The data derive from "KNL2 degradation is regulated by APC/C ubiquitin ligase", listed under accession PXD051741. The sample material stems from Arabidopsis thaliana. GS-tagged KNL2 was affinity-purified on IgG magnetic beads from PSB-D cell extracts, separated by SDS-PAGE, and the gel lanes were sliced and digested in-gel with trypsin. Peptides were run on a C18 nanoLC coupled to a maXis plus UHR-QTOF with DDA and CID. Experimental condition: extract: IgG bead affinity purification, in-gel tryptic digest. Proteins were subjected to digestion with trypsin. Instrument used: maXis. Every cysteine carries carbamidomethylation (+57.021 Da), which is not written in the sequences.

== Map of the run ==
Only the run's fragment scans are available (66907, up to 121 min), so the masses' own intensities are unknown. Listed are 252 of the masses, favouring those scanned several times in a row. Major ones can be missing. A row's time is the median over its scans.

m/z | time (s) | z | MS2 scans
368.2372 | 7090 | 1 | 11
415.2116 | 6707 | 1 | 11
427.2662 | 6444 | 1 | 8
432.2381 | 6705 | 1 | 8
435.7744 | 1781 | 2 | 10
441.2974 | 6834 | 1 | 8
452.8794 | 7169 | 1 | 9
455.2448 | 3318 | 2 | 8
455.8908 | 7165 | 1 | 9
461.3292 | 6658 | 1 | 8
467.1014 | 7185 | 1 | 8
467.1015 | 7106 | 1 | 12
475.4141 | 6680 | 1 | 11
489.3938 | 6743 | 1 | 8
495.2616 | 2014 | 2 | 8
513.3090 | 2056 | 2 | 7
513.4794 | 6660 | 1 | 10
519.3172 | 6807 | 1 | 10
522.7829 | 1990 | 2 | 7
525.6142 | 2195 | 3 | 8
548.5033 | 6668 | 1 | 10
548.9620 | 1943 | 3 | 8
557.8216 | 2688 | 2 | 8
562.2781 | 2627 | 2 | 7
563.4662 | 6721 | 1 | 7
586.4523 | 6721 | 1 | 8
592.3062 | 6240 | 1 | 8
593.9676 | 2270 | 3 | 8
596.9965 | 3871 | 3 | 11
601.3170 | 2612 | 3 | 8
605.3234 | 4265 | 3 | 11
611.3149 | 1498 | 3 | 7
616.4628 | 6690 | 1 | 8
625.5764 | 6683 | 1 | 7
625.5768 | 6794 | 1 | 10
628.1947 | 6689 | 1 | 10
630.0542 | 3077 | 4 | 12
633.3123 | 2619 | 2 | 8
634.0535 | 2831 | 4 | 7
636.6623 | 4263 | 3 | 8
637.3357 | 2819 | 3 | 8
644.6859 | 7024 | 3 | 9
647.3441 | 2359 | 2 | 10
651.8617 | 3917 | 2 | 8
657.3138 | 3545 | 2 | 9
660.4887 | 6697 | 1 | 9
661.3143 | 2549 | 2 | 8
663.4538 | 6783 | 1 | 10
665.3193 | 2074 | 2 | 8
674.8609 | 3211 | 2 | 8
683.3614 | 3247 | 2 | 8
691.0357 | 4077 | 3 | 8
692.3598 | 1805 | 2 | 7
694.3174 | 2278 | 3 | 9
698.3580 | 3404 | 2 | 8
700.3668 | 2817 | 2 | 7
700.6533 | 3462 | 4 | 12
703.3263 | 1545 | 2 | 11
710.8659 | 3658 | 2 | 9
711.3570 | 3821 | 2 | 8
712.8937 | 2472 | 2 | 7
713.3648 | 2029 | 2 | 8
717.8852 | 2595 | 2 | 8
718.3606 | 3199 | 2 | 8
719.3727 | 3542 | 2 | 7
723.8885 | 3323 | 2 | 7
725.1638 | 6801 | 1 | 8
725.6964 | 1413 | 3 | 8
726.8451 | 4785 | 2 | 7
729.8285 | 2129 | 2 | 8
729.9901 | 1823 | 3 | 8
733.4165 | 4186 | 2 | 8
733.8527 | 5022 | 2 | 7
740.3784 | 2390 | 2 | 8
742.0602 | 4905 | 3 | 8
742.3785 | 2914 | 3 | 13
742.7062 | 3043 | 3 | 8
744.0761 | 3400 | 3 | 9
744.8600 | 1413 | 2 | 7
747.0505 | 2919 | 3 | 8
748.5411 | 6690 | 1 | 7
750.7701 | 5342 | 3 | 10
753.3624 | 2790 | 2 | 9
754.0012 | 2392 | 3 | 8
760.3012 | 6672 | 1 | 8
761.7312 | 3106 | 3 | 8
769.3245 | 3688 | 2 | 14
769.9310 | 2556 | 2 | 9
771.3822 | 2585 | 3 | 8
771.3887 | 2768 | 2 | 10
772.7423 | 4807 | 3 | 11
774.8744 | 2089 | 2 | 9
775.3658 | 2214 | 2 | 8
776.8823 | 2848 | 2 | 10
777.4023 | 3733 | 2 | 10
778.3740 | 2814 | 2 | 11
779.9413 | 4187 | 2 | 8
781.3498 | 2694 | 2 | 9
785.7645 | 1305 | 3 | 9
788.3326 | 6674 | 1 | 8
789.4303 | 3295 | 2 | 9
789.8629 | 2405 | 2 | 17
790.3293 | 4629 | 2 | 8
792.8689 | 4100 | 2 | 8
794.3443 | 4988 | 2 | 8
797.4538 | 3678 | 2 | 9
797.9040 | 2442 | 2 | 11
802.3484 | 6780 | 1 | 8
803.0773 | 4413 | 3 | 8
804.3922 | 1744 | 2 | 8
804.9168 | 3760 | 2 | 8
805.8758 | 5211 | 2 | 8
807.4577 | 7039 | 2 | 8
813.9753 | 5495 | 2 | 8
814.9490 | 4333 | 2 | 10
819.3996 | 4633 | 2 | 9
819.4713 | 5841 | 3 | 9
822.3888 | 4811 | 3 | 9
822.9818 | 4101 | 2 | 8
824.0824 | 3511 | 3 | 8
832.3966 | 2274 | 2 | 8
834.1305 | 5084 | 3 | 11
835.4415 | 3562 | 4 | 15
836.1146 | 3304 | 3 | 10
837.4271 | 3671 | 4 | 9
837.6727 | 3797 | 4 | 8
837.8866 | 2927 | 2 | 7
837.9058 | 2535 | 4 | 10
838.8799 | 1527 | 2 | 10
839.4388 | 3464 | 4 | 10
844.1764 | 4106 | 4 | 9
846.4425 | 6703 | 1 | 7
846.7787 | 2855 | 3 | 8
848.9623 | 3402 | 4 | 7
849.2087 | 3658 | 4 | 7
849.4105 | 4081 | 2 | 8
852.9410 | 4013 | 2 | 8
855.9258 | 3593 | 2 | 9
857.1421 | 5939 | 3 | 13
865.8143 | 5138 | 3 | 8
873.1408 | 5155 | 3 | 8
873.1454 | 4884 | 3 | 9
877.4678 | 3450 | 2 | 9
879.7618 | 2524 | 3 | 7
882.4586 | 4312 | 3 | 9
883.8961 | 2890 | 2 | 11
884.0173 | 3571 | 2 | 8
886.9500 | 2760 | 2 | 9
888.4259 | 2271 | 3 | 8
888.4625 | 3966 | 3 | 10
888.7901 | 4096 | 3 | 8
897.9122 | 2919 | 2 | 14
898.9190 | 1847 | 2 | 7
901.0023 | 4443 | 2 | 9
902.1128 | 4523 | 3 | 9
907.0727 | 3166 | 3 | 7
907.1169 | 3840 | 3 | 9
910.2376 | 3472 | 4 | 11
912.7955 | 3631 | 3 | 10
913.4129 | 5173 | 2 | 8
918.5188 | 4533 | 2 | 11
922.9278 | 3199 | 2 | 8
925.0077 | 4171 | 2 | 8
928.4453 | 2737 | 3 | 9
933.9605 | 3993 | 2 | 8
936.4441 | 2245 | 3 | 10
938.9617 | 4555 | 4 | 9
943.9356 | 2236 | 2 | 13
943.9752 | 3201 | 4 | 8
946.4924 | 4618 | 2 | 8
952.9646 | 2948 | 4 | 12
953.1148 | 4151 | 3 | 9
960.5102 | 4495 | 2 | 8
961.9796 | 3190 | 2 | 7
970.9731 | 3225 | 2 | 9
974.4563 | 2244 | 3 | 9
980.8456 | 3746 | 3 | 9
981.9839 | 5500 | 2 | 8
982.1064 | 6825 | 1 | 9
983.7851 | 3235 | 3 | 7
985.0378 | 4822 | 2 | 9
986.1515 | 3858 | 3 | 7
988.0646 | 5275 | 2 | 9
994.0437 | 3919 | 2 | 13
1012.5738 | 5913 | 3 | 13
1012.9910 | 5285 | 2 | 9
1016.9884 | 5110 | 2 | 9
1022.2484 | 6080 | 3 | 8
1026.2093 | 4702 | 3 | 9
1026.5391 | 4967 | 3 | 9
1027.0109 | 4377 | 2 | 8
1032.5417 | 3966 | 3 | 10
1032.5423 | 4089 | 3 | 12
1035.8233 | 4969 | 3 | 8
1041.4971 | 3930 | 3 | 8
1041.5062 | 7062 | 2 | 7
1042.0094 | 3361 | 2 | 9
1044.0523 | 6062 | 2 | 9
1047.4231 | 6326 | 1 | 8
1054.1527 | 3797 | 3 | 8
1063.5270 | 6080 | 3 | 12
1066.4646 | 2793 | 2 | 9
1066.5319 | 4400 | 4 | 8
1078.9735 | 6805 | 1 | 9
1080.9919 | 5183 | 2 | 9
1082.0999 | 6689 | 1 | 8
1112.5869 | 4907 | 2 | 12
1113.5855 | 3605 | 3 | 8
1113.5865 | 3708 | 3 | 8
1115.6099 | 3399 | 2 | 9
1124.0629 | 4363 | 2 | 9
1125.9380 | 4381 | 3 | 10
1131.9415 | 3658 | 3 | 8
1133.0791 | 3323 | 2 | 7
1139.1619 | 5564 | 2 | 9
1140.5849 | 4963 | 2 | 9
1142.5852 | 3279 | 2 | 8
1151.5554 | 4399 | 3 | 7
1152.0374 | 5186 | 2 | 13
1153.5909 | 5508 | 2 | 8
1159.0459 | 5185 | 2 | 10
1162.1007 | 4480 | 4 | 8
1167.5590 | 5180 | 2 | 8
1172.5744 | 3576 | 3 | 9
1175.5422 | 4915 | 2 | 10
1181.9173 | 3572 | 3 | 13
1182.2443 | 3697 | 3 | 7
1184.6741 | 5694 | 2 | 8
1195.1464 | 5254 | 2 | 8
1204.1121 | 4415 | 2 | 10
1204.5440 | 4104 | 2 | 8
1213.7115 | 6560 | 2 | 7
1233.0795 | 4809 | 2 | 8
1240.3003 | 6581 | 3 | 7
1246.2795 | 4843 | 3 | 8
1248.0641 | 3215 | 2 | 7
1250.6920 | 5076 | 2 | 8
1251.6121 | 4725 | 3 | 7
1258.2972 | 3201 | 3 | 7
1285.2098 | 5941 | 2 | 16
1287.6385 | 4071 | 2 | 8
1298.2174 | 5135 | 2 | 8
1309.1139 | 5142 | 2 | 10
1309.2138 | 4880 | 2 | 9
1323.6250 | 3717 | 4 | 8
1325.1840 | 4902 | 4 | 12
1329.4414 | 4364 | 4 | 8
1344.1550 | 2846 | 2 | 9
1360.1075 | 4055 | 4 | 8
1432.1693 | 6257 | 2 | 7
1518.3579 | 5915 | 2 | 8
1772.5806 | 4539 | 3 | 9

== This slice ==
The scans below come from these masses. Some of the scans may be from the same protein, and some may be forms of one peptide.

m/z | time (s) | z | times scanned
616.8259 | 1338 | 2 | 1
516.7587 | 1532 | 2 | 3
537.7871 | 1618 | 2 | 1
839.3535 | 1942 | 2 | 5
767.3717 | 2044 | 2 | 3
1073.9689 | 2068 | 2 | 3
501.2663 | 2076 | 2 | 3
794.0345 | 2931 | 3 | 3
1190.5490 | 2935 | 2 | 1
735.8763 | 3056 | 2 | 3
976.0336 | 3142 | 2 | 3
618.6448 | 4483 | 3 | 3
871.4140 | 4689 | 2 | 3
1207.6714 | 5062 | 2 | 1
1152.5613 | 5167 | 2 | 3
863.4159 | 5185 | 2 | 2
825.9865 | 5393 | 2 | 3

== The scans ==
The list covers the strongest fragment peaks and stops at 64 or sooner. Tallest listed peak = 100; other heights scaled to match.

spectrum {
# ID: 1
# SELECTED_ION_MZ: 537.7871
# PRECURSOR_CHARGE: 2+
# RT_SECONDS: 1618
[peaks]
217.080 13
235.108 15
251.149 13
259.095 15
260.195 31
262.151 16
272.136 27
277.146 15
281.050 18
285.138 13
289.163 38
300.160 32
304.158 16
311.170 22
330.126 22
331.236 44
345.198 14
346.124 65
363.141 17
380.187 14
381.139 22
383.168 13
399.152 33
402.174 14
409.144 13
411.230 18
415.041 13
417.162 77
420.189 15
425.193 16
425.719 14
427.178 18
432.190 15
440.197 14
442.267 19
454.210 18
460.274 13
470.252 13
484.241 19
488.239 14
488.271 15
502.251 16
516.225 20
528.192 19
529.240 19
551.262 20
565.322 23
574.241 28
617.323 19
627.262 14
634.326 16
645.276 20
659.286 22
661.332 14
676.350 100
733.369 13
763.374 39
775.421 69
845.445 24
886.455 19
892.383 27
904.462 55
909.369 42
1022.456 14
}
Best candidate: AVEVSEEAIK, 99%
Protein: Pentatricopeptide repeat-containing protein At3g13150 (At3g13150, Q9LK58)
Fragment assignments: [(260.195, "y2"), (300.160, "b3"), (331.236, "y3"), (346.124, "int SEE"), (417.162, "int SEEA"), (442.267, "y4-H2O"), (460.274, "y4"), (676.350, "y6"), (775.421, "y7"), (886.455, "y8-H2O"), (904.462, "y8")]

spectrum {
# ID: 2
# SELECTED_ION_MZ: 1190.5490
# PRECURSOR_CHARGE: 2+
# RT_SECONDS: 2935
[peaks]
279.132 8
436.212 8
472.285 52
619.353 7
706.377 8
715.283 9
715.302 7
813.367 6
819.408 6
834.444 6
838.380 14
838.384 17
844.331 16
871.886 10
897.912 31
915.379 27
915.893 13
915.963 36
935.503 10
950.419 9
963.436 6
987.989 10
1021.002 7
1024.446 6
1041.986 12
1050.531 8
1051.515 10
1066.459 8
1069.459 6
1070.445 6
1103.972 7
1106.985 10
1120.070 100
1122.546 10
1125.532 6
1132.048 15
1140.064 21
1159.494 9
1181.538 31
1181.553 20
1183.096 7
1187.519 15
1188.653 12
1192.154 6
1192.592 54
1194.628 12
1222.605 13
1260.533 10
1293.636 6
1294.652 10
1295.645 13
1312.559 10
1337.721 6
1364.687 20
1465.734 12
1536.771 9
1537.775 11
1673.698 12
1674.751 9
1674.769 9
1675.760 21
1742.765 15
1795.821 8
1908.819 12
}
Best candidate: ADEEQAAEATAATADTQSFPSLR, 99%
Protein: Eukaryotic translation initiation factor 4B1 (EIF4B1, Q9LIN5)
Fragment assignments: [(472.285, "y4"), (619.353, "y5"), (706.377, "y6"), (715.283, "b7"), (834.444, "y7"), (844.331, "b8"), (915.379, "b9"), (935.503, "y8"), (1050.531, "y9"), (1069.459, "b11-H2O"), (1070.445, "b11-NH3"), (1181.538, "p-H2O^2"), (1222.605, "y11"), (1293.636, "y12"), (1312.559, "b14-H2O"), (1364.687, "y13"), (1465.734, "y14"), (1536.771, "y15"), (1537.775, "y15+i"), (1908.819, "b19")]

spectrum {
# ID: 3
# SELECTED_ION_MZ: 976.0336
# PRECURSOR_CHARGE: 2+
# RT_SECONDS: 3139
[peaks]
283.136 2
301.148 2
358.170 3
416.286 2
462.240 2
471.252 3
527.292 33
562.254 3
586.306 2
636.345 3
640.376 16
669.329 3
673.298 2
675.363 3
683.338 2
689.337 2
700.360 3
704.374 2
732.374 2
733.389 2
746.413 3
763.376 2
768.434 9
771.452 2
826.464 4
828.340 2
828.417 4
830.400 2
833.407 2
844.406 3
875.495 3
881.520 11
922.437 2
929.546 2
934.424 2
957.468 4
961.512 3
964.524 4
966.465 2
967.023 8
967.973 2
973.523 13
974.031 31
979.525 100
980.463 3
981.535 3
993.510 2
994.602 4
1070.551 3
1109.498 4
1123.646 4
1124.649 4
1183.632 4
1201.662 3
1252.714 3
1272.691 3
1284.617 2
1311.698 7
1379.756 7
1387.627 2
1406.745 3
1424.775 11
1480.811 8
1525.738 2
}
Best candidate: NSVGLTQQEILQLPTGPR, 99%
Protein: Eukaryotic translation initiation factor 4B1 (EIF4B1, Q9LIN5)
Fragment assignments: [(283.136, "b3-H2O"), (301.148, "b3"), (358.170, "b4"), (471.252, "b5"), (527.292, "y5"), (640.376, "y6"), (683.338, "b7-NH3"), (700.360, "b7"), (768.434, "y7"), (828.417, "b8"), (875.495, "y16^2"), (881.520, "y8"), (957.468, "b9"), (967.023, "p-H2O^2"), (994.602, "y9"), (1070.551, "b10"), (1123.646, "y10"), (1124.649, "y10+i"), (1183.632, "b11"), (1311.698, "b12"), (1379.756, "y12"), (1406.745, "b13-H2O"), (1424.775, "b13"), (1480.811, "y13")]

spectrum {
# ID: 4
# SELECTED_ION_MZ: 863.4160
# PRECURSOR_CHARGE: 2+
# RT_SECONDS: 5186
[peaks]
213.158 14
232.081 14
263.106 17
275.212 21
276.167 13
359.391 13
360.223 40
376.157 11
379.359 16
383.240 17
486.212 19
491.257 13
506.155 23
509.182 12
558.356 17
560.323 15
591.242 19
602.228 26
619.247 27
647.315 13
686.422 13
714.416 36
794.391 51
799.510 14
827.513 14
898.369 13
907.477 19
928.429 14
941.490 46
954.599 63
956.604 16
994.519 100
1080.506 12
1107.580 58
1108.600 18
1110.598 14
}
Best candidate: GSMDDILSIFEELEK, 90%
Protein: Pentatricopeptide repeat-containing protein At3g13150 (At3g13150, Q9LK58)
Fragment assignments: [(506.155, "b5"), (591.242, "a6"), (619.247, "b6"), (647.315, "y5"), (794.391, "y6"), (907.477, "y7"), (994.519, "y8"), (1107.580, "y9")]

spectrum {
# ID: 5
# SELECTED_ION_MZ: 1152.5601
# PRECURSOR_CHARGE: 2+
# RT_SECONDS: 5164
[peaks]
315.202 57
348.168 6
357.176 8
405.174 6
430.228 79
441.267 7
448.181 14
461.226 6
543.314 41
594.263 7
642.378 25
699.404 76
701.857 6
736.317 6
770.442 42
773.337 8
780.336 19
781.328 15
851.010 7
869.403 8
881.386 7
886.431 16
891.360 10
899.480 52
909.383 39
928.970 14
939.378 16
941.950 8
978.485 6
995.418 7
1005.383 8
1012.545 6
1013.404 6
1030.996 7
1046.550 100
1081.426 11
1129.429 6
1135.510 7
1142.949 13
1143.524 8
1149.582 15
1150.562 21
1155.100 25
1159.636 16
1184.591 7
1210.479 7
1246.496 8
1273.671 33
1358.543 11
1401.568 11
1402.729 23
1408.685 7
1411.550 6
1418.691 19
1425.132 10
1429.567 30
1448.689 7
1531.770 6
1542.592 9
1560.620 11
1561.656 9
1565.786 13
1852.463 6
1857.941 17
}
Best candidate: NGFEPDLISFNTLLEEFYR, 90%
Protein: Pentatricopeptide repeat-containing protein At3g13150 (At3g13150, Q9LK58)
Fragment assignments: [(448.181, "b4"), (773.337, "b7"), (869.403, "b8-NH3"), (886.431, "b8"), (928.970, "y15^2"), (1184.591, "y9"), (1418.691, "y11"), (1448.689, "b13"), (1531.770, "y12")]
Probable second peptide in the scan: IMFSDWENGYNAM[+15.9949]TDTYENLFEAGVIDPAK, charge 3, m/z 1153.17; its peaks: y3 315.202, y4 430.228, y5 543.314, y6 642.378, y7 699.404, y8 770.442, b6 780.336, y9 899.480, y10 1046.550, y11 1159.636, y12 1273.671, y14 1565.786

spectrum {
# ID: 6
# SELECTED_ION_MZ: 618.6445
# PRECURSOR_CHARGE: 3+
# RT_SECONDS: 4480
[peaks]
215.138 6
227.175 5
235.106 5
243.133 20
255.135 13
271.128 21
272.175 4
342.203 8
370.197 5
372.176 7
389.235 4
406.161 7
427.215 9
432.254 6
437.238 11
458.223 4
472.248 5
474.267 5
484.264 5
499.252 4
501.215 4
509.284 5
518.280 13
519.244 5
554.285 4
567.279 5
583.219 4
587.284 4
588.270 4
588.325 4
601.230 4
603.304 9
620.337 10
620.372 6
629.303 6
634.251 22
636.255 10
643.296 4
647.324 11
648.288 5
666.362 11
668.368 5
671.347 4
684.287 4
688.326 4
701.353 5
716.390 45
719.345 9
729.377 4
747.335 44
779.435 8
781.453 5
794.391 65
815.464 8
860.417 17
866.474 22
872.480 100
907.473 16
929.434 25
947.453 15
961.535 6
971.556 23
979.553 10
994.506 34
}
Compared with scan 4, the neutral mass is about 128.09 Da heavier. Recurring here: scan 4's y5, y6, y7 and y8. Moved by the same mass: that scan's b5 to 634.251 (b6 here), b6 to 747.335 (b7 here).
Best candidate: KGSMDDILSIFEELEK, 99%
Protein: Pentatricopeptide repeat-containing protein At3g13150 (At3g13150, Q9LK58)
Fragment assignments: [(342.203, "int DIL"), (372.176, "int EEL"), (389.235, "y3"), (406.161, "int FEE"), (501.215, "b5-H2O"), (518.280, "y4"), (519.244, "int IFEE"), (629.303, "y5-H2O"), (634.251, "b6"), (647.324, "y5"), (747.335, "b7"), (794.391, "y6"), (860.417, "b8"), (907.473, "y7"), (929.434, "b9-H2O"), (947.453, "b9"), (994.506, "y8")]

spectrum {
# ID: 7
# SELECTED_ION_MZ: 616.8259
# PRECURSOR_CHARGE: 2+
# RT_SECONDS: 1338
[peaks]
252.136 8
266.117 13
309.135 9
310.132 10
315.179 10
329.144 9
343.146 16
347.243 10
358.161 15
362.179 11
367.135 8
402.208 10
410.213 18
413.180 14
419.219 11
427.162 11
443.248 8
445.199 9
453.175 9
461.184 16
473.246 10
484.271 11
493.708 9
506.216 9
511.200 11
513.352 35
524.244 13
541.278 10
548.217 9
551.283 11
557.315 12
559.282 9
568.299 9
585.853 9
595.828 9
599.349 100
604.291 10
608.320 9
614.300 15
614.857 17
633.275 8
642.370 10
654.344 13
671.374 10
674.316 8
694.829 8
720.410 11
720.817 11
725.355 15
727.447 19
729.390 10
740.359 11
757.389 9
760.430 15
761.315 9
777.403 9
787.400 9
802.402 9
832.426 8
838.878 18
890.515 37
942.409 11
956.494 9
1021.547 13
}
Best candidate: PNMYKPVVER, 99%
Protein: Pentatricopeptide repeat-containing protein At3g13150 (At3g13150, Q9LK58)
Fragment assignments: [(343.146, "b3"), (506.216, "b4"), (568.299, "y9^2"), (599.349, "y5"), (608.320, "p-NH3^2"), (727.447, "y6"), (890.515, "y7"), (1021.547, "y8")]

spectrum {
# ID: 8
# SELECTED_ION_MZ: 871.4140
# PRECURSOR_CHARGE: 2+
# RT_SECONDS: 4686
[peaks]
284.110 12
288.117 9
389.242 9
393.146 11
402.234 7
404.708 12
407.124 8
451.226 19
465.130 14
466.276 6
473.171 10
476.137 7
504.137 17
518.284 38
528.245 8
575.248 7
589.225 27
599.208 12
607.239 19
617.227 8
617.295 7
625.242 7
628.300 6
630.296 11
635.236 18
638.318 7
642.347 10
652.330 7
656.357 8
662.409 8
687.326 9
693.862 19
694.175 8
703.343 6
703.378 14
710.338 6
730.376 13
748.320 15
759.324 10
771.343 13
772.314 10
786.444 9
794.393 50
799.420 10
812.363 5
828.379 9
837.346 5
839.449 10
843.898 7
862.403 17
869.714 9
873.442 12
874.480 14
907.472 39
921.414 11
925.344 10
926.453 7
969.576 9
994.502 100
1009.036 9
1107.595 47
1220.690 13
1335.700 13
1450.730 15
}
Relative to scan 4, the neutral mass is about 16.00 Da heavier. Recurring here: scan 4's y6, y7, y8 and y9. Moved by the same mass: scan 4's b6 to 635.236.
Best candidate: GSM[+15.9949]DDILSIFEELEK, 99%
Protein: Pentatricopeptide repeat-containing protein At3g13150 (At3g13150, Q9LK58)
Fragment assignments: [(389.242, "y3"), (407.124, "b4"), (465.130, "int SM[+15.9949]DD"), (504.137, "b5-H2O"), (518.284, "y4"), (607.239, "a6"), (617.227, "b6-H2O"), (630.296, "y5-NH3"), (635.236, "b6"), (748.320, "b7"), (794.393, "y6"), (862.403, "p-H2O^2"), (907.472, "y7"), (994.502, "y8"), (1107.595, "y9"), (1220.690, "y10"), (1335.700, "y11"), (1450.730, "y12")]

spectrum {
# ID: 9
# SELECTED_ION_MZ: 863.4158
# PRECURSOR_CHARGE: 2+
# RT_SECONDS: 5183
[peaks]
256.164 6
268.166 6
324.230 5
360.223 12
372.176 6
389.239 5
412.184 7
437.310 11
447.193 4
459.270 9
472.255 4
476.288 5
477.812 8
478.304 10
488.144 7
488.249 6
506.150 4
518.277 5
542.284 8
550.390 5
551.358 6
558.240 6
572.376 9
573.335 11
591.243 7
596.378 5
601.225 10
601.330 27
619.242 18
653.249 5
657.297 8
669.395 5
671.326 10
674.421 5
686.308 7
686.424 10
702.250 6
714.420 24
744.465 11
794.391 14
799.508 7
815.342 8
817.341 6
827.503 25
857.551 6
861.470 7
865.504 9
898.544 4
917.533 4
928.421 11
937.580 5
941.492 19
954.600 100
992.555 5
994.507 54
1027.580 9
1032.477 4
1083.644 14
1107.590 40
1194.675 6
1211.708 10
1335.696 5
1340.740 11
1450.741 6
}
Same precursor as scan 4 and at about the same time. Recurring here: scan 4's b5, b6, y6, y8 and y9.
Best candidate: GSMDDILSIFEELEK, 99%
Protein: Pentatricopeptide repeat-containing protein At3g13150 (At3g13150, Q9LK58)
Fragment assignments: [(372.176, "int EEL"), (389.239, "y3"), (488.144, "b5-H2O"), (506.150, "b5"), (518.277, "y4"), (591.243, "a6"), (601.225, "b6-H2O"), (619.242, "b6"), (794.391, "y6"), (994.507, "y8"), (1107.590, "y9"), (1335.696, "y11"), (1450.741, "y12")]

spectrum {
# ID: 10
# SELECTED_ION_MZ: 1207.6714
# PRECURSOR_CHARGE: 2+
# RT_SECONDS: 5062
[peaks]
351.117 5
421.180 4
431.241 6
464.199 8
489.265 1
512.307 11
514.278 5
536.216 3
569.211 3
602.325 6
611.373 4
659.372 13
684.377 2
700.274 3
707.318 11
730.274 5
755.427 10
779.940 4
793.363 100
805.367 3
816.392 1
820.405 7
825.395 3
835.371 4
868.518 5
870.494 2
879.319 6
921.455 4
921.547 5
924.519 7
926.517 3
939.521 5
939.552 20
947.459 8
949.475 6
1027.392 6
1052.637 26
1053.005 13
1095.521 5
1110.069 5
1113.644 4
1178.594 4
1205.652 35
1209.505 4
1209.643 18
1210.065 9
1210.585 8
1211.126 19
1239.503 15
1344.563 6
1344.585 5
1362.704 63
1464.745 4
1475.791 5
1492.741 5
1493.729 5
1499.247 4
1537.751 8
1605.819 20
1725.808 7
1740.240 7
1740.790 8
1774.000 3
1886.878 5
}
Best candidate: SEALLQLLALPVISPSAIEYMR, 60%
Protein: hypothetical protein (AT9943_LOCUS3398, A0A7G2DWB9), if the peptide is right
Fragment assignments: [(514.278, "b5"), (755.427, "b7"), (868.518, "b8"), (921.547, "b9-H2O"), (939.552, "b9"), (1052.637, "b10"), (1362.704, "y12"), (1475.791, "y13")]

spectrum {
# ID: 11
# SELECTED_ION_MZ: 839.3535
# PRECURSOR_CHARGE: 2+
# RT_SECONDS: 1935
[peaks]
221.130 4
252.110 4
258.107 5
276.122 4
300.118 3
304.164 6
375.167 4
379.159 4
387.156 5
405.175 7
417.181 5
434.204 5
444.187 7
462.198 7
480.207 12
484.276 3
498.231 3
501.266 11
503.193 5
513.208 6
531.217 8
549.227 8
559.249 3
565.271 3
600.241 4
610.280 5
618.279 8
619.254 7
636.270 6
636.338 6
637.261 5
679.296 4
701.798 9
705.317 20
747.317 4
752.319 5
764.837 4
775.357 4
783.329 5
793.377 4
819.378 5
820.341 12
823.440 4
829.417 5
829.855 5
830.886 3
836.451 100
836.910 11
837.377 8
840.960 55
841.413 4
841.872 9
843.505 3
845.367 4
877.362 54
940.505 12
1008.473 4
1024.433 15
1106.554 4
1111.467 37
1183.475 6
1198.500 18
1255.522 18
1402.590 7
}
Best candidate: SSTFGSSFGDSGQEER, 99%
Protein: Eukaryotic translation initiation factor 4B1 (EIF4B1, Q9LIN5)
Fragment assignments: [(258.107, "b3-H2O"), (276.122, "b3"), (304.164, "y2"), (379.159, "int FGSS"), (405.175, "b4-H2O"), (462.198, "b5-H2O"), (480.207, "b5"), (549.227, "b6-H2O"), (618.279, "y5"), (619.254, "y12-H2O^2"), (636.270, "b7-H2O"), (701.798, "y13^2"), (705.317, "y6"), (752.319, "y14^2"), (783.329, "b8-H2O"), (820.341, "y7"), (877.362, "y8"), (1024.433, "y9"), (1111.467, "y10"), (1198.500, "y11"), (1255.522, "y12"), (1402.590, "y13")]

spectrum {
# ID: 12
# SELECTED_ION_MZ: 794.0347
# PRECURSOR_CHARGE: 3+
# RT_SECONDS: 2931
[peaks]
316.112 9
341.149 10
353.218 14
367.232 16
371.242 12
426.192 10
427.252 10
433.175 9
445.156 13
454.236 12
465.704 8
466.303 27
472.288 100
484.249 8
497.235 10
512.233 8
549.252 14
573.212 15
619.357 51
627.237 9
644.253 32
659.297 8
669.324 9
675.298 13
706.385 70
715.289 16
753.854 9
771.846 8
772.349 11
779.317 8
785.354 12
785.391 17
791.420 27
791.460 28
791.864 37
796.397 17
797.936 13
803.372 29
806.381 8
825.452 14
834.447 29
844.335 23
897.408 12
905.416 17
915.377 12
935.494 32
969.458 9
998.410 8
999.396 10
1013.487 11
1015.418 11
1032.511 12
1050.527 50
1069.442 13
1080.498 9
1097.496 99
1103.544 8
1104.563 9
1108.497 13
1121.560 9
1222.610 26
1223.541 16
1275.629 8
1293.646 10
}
The same neutral mass as scan 2, in a different charge state and at about the same time. The peaks in common include scan 2's y4, y5, y6, y7, y8, y9, y11 and y12.
Best candidate: ADEEQAAEATAATADTQSFPSLR, 99%
Protein: Eukaryotic translation initiation factor 4B1 (EIF4B1, Q9LIN5)
Fragment assignments: [(316.112, "b3"), (445.156, "b4"), (472.288, "y4"), (573.212, "b5"), (619.357, "y5"), (644.253, "b6"), (706.385, "y6"), (715.289, "b7"), (834.447, "y7"), (844.335, "b8"), (915.377, "b9"), (935.494, "y8"), (998.410, "b10-H2O"), (999.396, "b10-NH3"), (1032.511, "y9-H2O"), (1050.527, "y9"), (1069.442, "b11-H2O"), (1103.544, "y10-H2O"), (1121.560, "y10"), (1222.610, "y11"), (1275.629, "y12-H2O"), (1293.646, "y12")]

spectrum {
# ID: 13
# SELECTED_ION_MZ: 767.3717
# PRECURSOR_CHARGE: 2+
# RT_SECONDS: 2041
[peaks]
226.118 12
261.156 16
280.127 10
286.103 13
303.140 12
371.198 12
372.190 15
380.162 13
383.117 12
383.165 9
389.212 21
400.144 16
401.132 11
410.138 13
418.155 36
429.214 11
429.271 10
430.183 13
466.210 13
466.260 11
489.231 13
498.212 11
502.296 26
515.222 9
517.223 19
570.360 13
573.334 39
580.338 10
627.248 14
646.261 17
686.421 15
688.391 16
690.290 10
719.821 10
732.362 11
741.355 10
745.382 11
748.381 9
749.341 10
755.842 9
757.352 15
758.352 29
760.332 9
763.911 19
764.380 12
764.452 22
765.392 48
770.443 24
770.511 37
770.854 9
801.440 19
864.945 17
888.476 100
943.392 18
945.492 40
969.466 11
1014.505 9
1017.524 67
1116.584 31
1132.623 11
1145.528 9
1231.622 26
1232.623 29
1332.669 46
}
Best candidate: NSTDVESDIALQNK, 99%
Protein: hypothetical protein (AT9943_LOCUS3398, A0A7G2DWB9)
Fragment assignments: [(261.156, "y2"), (286.103, "b3-NH3"), (372.190, "y3-NH3"), (389.212, "y3"), (400.144, "b4-H2O"), (401.132, "b4-NH3"), (418.155, "b4"), (489.231, "a5"), (502.296, "y4"), (517.223, "b5"), (573.334, "y5"), (646.261, "b6"), (686.421, "y6"), (801.440, "y7"), (888.476, "y8"), (943.392, "b9-H2O"), (1017.524, "y9"), (1116.584, "y10"), (1145.528, "b11"), (1231.622, "y11"), (1232.623, "y11+i"), (1332.669, "y12")]

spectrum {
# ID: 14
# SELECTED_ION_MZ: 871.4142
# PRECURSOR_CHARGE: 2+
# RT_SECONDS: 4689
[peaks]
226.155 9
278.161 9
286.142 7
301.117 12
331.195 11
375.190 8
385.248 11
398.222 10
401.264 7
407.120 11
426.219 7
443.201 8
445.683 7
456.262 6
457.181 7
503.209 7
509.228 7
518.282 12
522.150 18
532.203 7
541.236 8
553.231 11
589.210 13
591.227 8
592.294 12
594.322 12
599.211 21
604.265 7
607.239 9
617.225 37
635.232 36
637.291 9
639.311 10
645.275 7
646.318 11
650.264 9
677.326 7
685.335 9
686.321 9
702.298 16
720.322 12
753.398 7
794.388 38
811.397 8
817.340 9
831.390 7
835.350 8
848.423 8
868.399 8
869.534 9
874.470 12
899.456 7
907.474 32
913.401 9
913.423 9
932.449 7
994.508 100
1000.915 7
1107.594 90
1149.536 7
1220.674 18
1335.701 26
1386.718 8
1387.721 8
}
Same precursor as scan 8 and at about the same time. The peaks in common include scan 8's b6, y4, y6, y7, y8, y9, y10 and y11.
Best candidate: GSM[+15.9949]DDILSIFEELEK, 99%
Protein: Pentatricopeptide repeat-containing protein At3g13150 (At3g13150, Q9LK58)
Fragment assignments: [(407.120, "b4"), (518.282, "y4"), (522.150, "b5"), (607.239, "a6"), (617.225, "b6-H2O"), (635.232, "b6"), (794.388, "y6"), (817.340, "b8-H2O"), (835.350, "b8"), (907.474, "y7"), (994.508, "y8"), (1107.594, "y9"), (1220.674, "y10"), (1335.701, "y11")]

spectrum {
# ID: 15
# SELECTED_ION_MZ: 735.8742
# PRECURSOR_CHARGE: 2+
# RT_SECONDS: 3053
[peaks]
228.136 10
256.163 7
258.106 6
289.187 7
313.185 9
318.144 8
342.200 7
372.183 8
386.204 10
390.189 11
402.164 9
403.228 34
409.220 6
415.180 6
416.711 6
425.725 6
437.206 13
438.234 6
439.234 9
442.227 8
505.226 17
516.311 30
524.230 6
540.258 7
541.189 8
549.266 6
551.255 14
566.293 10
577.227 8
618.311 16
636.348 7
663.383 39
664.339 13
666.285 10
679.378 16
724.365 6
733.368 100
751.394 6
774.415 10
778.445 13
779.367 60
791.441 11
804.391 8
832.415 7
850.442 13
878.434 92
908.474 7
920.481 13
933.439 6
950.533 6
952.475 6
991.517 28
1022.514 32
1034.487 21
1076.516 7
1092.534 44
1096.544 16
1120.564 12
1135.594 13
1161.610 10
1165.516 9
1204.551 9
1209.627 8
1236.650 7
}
Best candidate: FSTIDEVLQYQK, 90%
Protein: Pentatricopeptide repeat-containing protein At3g13150 (At3g13150, Q9LK58)
Fragment assignments: [(318.144, "b3-H2O"), (438.234, "y3"), (549.266, "y4-NH3"), (566.293, "y4"), (679.378, "y5"), (778.445, "y6"), (1022.514, "y8"), (1135.594, "y9"), (1236.650, "y10")]

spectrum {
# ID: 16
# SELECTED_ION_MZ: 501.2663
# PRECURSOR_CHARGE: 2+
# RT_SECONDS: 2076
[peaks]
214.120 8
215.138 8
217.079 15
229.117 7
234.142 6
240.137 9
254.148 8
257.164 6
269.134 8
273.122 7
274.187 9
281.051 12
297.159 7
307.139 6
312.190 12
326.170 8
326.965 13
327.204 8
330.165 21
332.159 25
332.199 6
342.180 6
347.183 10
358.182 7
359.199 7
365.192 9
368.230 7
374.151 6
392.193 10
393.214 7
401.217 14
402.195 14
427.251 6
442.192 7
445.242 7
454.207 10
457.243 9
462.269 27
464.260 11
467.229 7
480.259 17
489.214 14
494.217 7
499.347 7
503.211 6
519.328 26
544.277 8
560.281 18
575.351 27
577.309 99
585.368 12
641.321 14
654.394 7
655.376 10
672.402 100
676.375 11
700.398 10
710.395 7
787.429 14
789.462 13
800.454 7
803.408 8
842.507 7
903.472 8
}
Best candidate: VDDPLTSVR, 99%
Protein: hypothetical protein (AT9943_LOCUS3398, A0A7G2DWB9)
Fragment assignments: [(257.164, "y2-NH3"), (274.187, "y2"), (312.190, "int PLT"), (326.170, "int DPL"), (445.242, "y4-NH3"), (462.269, "y4"), (575.351, "y5"), (654.394, "y6-H2O"), (655.376, "y6-NH3"), (672.402, "y6"), (787.429, "y7")]

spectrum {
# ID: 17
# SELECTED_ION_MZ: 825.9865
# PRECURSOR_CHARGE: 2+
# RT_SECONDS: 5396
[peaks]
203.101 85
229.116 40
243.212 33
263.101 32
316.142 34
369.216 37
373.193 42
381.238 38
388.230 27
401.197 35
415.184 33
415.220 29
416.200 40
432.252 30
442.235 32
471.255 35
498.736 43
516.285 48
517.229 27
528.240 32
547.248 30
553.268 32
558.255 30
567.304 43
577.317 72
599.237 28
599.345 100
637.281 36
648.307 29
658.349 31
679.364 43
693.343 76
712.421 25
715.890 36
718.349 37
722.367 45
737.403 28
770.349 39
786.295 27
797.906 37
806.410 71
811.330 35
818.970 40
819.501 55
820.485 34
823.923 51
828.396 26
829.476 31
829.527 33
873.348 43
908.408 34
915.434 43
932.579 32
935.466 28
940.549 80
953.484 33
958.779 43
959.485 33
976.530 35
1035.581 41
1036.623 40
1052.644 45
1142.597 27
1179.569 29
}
Best candidate: SEALLQLLALPVISPS, 25%
Protein: hypothetical protein (AT9943_LOCUS3398, A0A7G2DWB9), if the peptide is right
Fragment assignments: [(203.101, "y2"), (401.197, "b4"), (599.345, "y6"), (712.421, "y7"), (1052.644, "b10")]

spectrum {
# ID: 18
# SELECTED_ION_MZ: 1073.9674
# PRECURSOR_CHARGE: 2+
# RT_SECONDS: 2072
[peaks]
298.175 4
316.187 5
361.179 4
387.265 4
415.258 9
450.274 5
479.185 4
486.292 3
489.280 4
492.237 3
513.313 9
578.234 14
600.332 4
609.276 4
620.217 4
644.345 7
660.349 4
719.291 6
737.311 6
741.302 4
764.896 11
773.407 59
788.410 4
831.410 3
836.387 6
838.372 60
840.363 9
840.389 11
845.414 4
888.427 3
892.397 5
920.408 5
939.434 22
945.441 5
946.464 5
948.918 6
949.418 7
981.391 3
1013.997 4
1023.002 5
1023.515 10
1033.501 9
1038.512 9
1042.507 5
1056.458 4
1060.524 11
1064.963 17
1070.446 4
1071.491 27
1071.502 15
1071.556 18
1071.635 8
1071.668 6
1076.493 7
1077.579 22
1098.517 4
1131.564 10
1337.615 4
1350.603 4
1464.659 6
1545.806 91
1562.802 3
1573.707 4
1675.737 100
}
Best candidate: YSGGGGGFGGGGSGFGGGGGGGGGGLSR, 90%
Protein: a variant or close relative of Eukaryotic translation initiation factor 4B1 (EIF4B1, Q9LIN5)
Fragment assignments: [(479.185, "b6"), (489.280, "y5"), (660.349, "y8"), (831.410, "y11"), (888.427, "y12"), (920.408, "y25^2"), (945.441, "y13"), (948.918, "y26^2"), (949.418, "y26^2+i"), (1064.963, "p-H2O^2"), (1350.603, "y18"), (1464.659, "y20")]

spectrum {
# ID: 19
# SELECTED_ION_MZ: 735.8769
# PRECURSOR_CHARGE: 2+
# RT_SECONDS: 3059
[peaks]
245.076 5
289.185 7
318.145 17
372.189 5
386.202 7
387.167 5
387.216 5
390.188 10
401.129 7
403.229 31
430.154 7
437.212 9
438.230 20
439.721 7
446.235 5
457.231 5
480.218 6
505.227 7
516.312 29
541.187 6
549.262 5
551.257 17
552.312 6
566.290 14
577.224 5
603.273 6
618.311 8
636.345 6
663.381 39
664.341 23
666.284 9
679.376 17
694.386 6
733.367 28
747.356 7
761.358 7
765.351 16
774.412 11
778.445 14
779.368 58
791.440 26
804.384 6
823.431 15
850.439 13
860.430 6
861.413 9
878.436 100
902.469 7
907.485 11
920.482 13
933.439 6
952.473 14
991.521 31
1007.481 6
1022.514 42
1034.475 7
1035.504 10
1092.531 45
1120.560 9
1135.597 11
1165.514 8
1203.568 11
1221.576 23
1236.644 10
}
The same precursor as scan 15 and at about the same time. Shared peaks include that scan's y3, y4, y5, y6, y8, y9 and y10.
Best candidate: FSTIDEVLQYQK, 99%
Protein: Pentatricopeptide repeat-containing protein At3g13150 (At3g13150, Q9LK58)
Fragment assignments: [(318.145, "b3-H2O"), (438.230, "y3"), (549.262, "y4-NH3"), (566.290, "y4"), (679.376, "y5"), (778.445, "y6"), (907.485, "y7"), (1022.514, "y8"), (1135.597, "y9"), (1236.644, "y10")]

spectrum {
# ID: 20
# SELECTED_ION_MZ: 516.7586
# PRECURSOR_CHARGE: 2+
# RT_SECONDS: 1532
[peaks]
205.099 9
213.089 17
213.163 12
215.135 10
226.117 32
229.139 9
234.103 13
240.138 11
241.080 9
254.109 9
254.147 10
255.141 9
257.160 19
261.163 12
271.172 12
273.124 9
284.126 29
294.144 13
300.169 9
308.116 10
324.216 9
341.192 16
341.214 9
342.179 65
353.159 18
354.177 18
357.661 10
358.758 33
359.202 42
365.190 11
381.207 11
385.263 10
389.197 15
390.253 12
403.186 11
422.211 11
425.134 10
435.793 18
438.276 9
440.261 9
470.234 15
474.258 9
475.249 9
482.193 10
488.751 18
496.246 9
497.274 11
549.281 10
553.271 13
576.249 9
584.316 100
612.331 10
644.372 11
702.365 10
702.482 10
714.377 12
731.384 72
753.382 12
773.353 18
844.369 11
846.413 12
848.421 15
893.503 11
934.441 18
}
Best candidate: VSDFPQPSR, 99%
Protein: Eukaryotic translation initiation factor 4B1 (EIF4B1, Q9LIN5)
Fragment assignments: [(284.126, "b3-H2O"), (341.192, "y3-H2O"), (342.179, "y3-NH3"), (359.202, "y3"), (470.234, "y4-NH3"), (584.316, "y5"), (731.384, "y6"), (846.413, "y7")]

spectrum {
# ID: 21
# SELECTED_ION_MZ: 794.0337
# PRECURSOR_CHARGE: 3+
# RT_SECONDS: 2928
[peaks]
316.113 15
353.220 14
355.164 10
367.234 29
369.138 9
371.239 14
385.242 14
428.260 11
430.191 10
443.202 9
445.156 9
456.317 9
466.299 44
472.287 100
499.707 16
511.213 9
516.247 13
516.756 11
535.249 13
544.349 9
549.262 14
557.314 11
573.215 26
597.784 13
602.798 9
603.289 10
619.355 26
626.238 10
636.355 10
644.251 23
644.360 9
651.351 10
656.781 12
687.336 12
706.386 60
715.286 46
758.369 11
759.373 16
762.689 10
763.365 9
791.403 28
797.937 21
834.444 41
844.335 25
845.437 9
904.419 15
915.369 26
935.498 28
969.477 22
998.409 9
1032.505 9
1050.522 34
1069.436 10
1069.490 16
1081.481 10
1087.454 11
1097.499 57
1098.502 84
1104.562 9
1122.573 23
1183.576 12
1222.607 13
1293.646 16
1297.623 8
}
The same precursor as scan 12 and at about the same time. Recurring here: that scan's y4, y5, y6, y7, y8, y9, y11 and y12.
Best candidate: ADEEQAAEATAATADTQSFPSLR, 99%
Protein: Eukaryotic translation initiation factor 4B1 (EIF4B1, Q9LIN5)
Fragment assignments: [(316.113, "b3"), (445.156, "b4"), (472.287, "y4"), (516.756, "y9-H2O^2"), (573.215, "b5"), (602.798, "y11-H2O^2"), (603.289, "y11-NH3^2"), (619.355, "y5"), (626.238, "b6-H2O"), (644.251, "b6"), (706.386, "y6"), (715.286, "b7"), (834.444, "y7"), (844.335, "b8"), (915.369, "b9"), (935.498, "y8"), (998.409, "b10-H2O"), (1032.505, "y9-H2O"), (1050.522, "y9"), (1069.436, "b11-H2O"), (1087.454, "b11"), (1222.607, "y11"), (1293.646, "y12")]

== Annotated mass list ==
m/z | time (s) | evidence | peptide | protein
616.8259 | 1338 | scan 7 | PNMYKPVVER | At3g13150
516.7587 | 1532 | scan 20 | VSDFPQPSR | EIF4B1
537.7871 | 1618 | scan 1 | AVEVSEEAIK | At3g13150
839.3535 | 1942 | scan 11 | SSTFGSSFGDSGQEER | EIF4B1
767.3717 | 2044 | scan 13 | NSTDVESDIALQNK | hypothetical protein (A0A7G2DWB9)
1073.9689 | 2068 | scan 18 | YSGGGGGFGGGGSGFGGGGGGGGGGLSR | a variant or close relative of EIF4B1
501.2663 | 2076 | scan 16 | VDDPLTSVR | hypothetical protein (A0A7G2DWB9)
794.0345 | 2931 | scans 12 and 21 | ADEEQAAEATAATADTQSFPSLR | EIF4B1
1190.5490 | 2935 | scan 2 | ADEEQAAEATAATADTQSFPSLR | EIF4B1
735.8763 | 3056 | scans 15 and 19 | FSTIDEVLQYQK | At3g13150
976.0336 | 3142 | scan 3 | NSVGLTQQEILQLPTGPR | EIF4B1
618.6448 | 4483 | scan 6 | KGSMDDILSIFEELEK | At3g13150
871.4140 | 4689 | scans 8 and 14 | GSM[+15.9949]DDILSIFEELEK | At3g13150
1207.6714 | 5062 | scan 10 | SEALLQLLALPVISPSAIEYMR (uncertain) | hypothetical protein (A0A7G2DWB9), if the peptide is right
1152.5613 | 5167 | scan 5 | NGFEPDLISFNTLLEEFYR | At3g13150
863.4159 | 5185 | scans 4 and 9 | GSMDDILSIFEELEK | At3g13150
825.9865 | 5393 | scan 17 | SEALLQLLALPVISPS (only a guess) | hypothetical protein (A0A7G2DWB9), if the peptide is right

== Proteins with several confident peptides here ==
- Scans 1, 4, 5, 6, 7, 8, 9, 14, 15 and 19: 6 peptides of Pentatricopeptide repeat-containing protein At3g13150 (At3g13150, Q9LK58). These scans cover residues 103-114, 206-240, 352-361 and 368-377 of its 551 residues.
- Scans 2, 3, 11, 12, 18, 20 and 21: 5 peptides of Eukaryotic translation initiation factor 4B1 (EIF4B1, Q9LIN5) or of its close relatives.
- Scans 13 and 16: 2 peptides of hypothetical protein (AT9943_LOCUS3398, A0A7G2DWB9). These scans cover residues 471-484 and 567-575 of its 792 residues. Scans 10 and 17 may belong here too.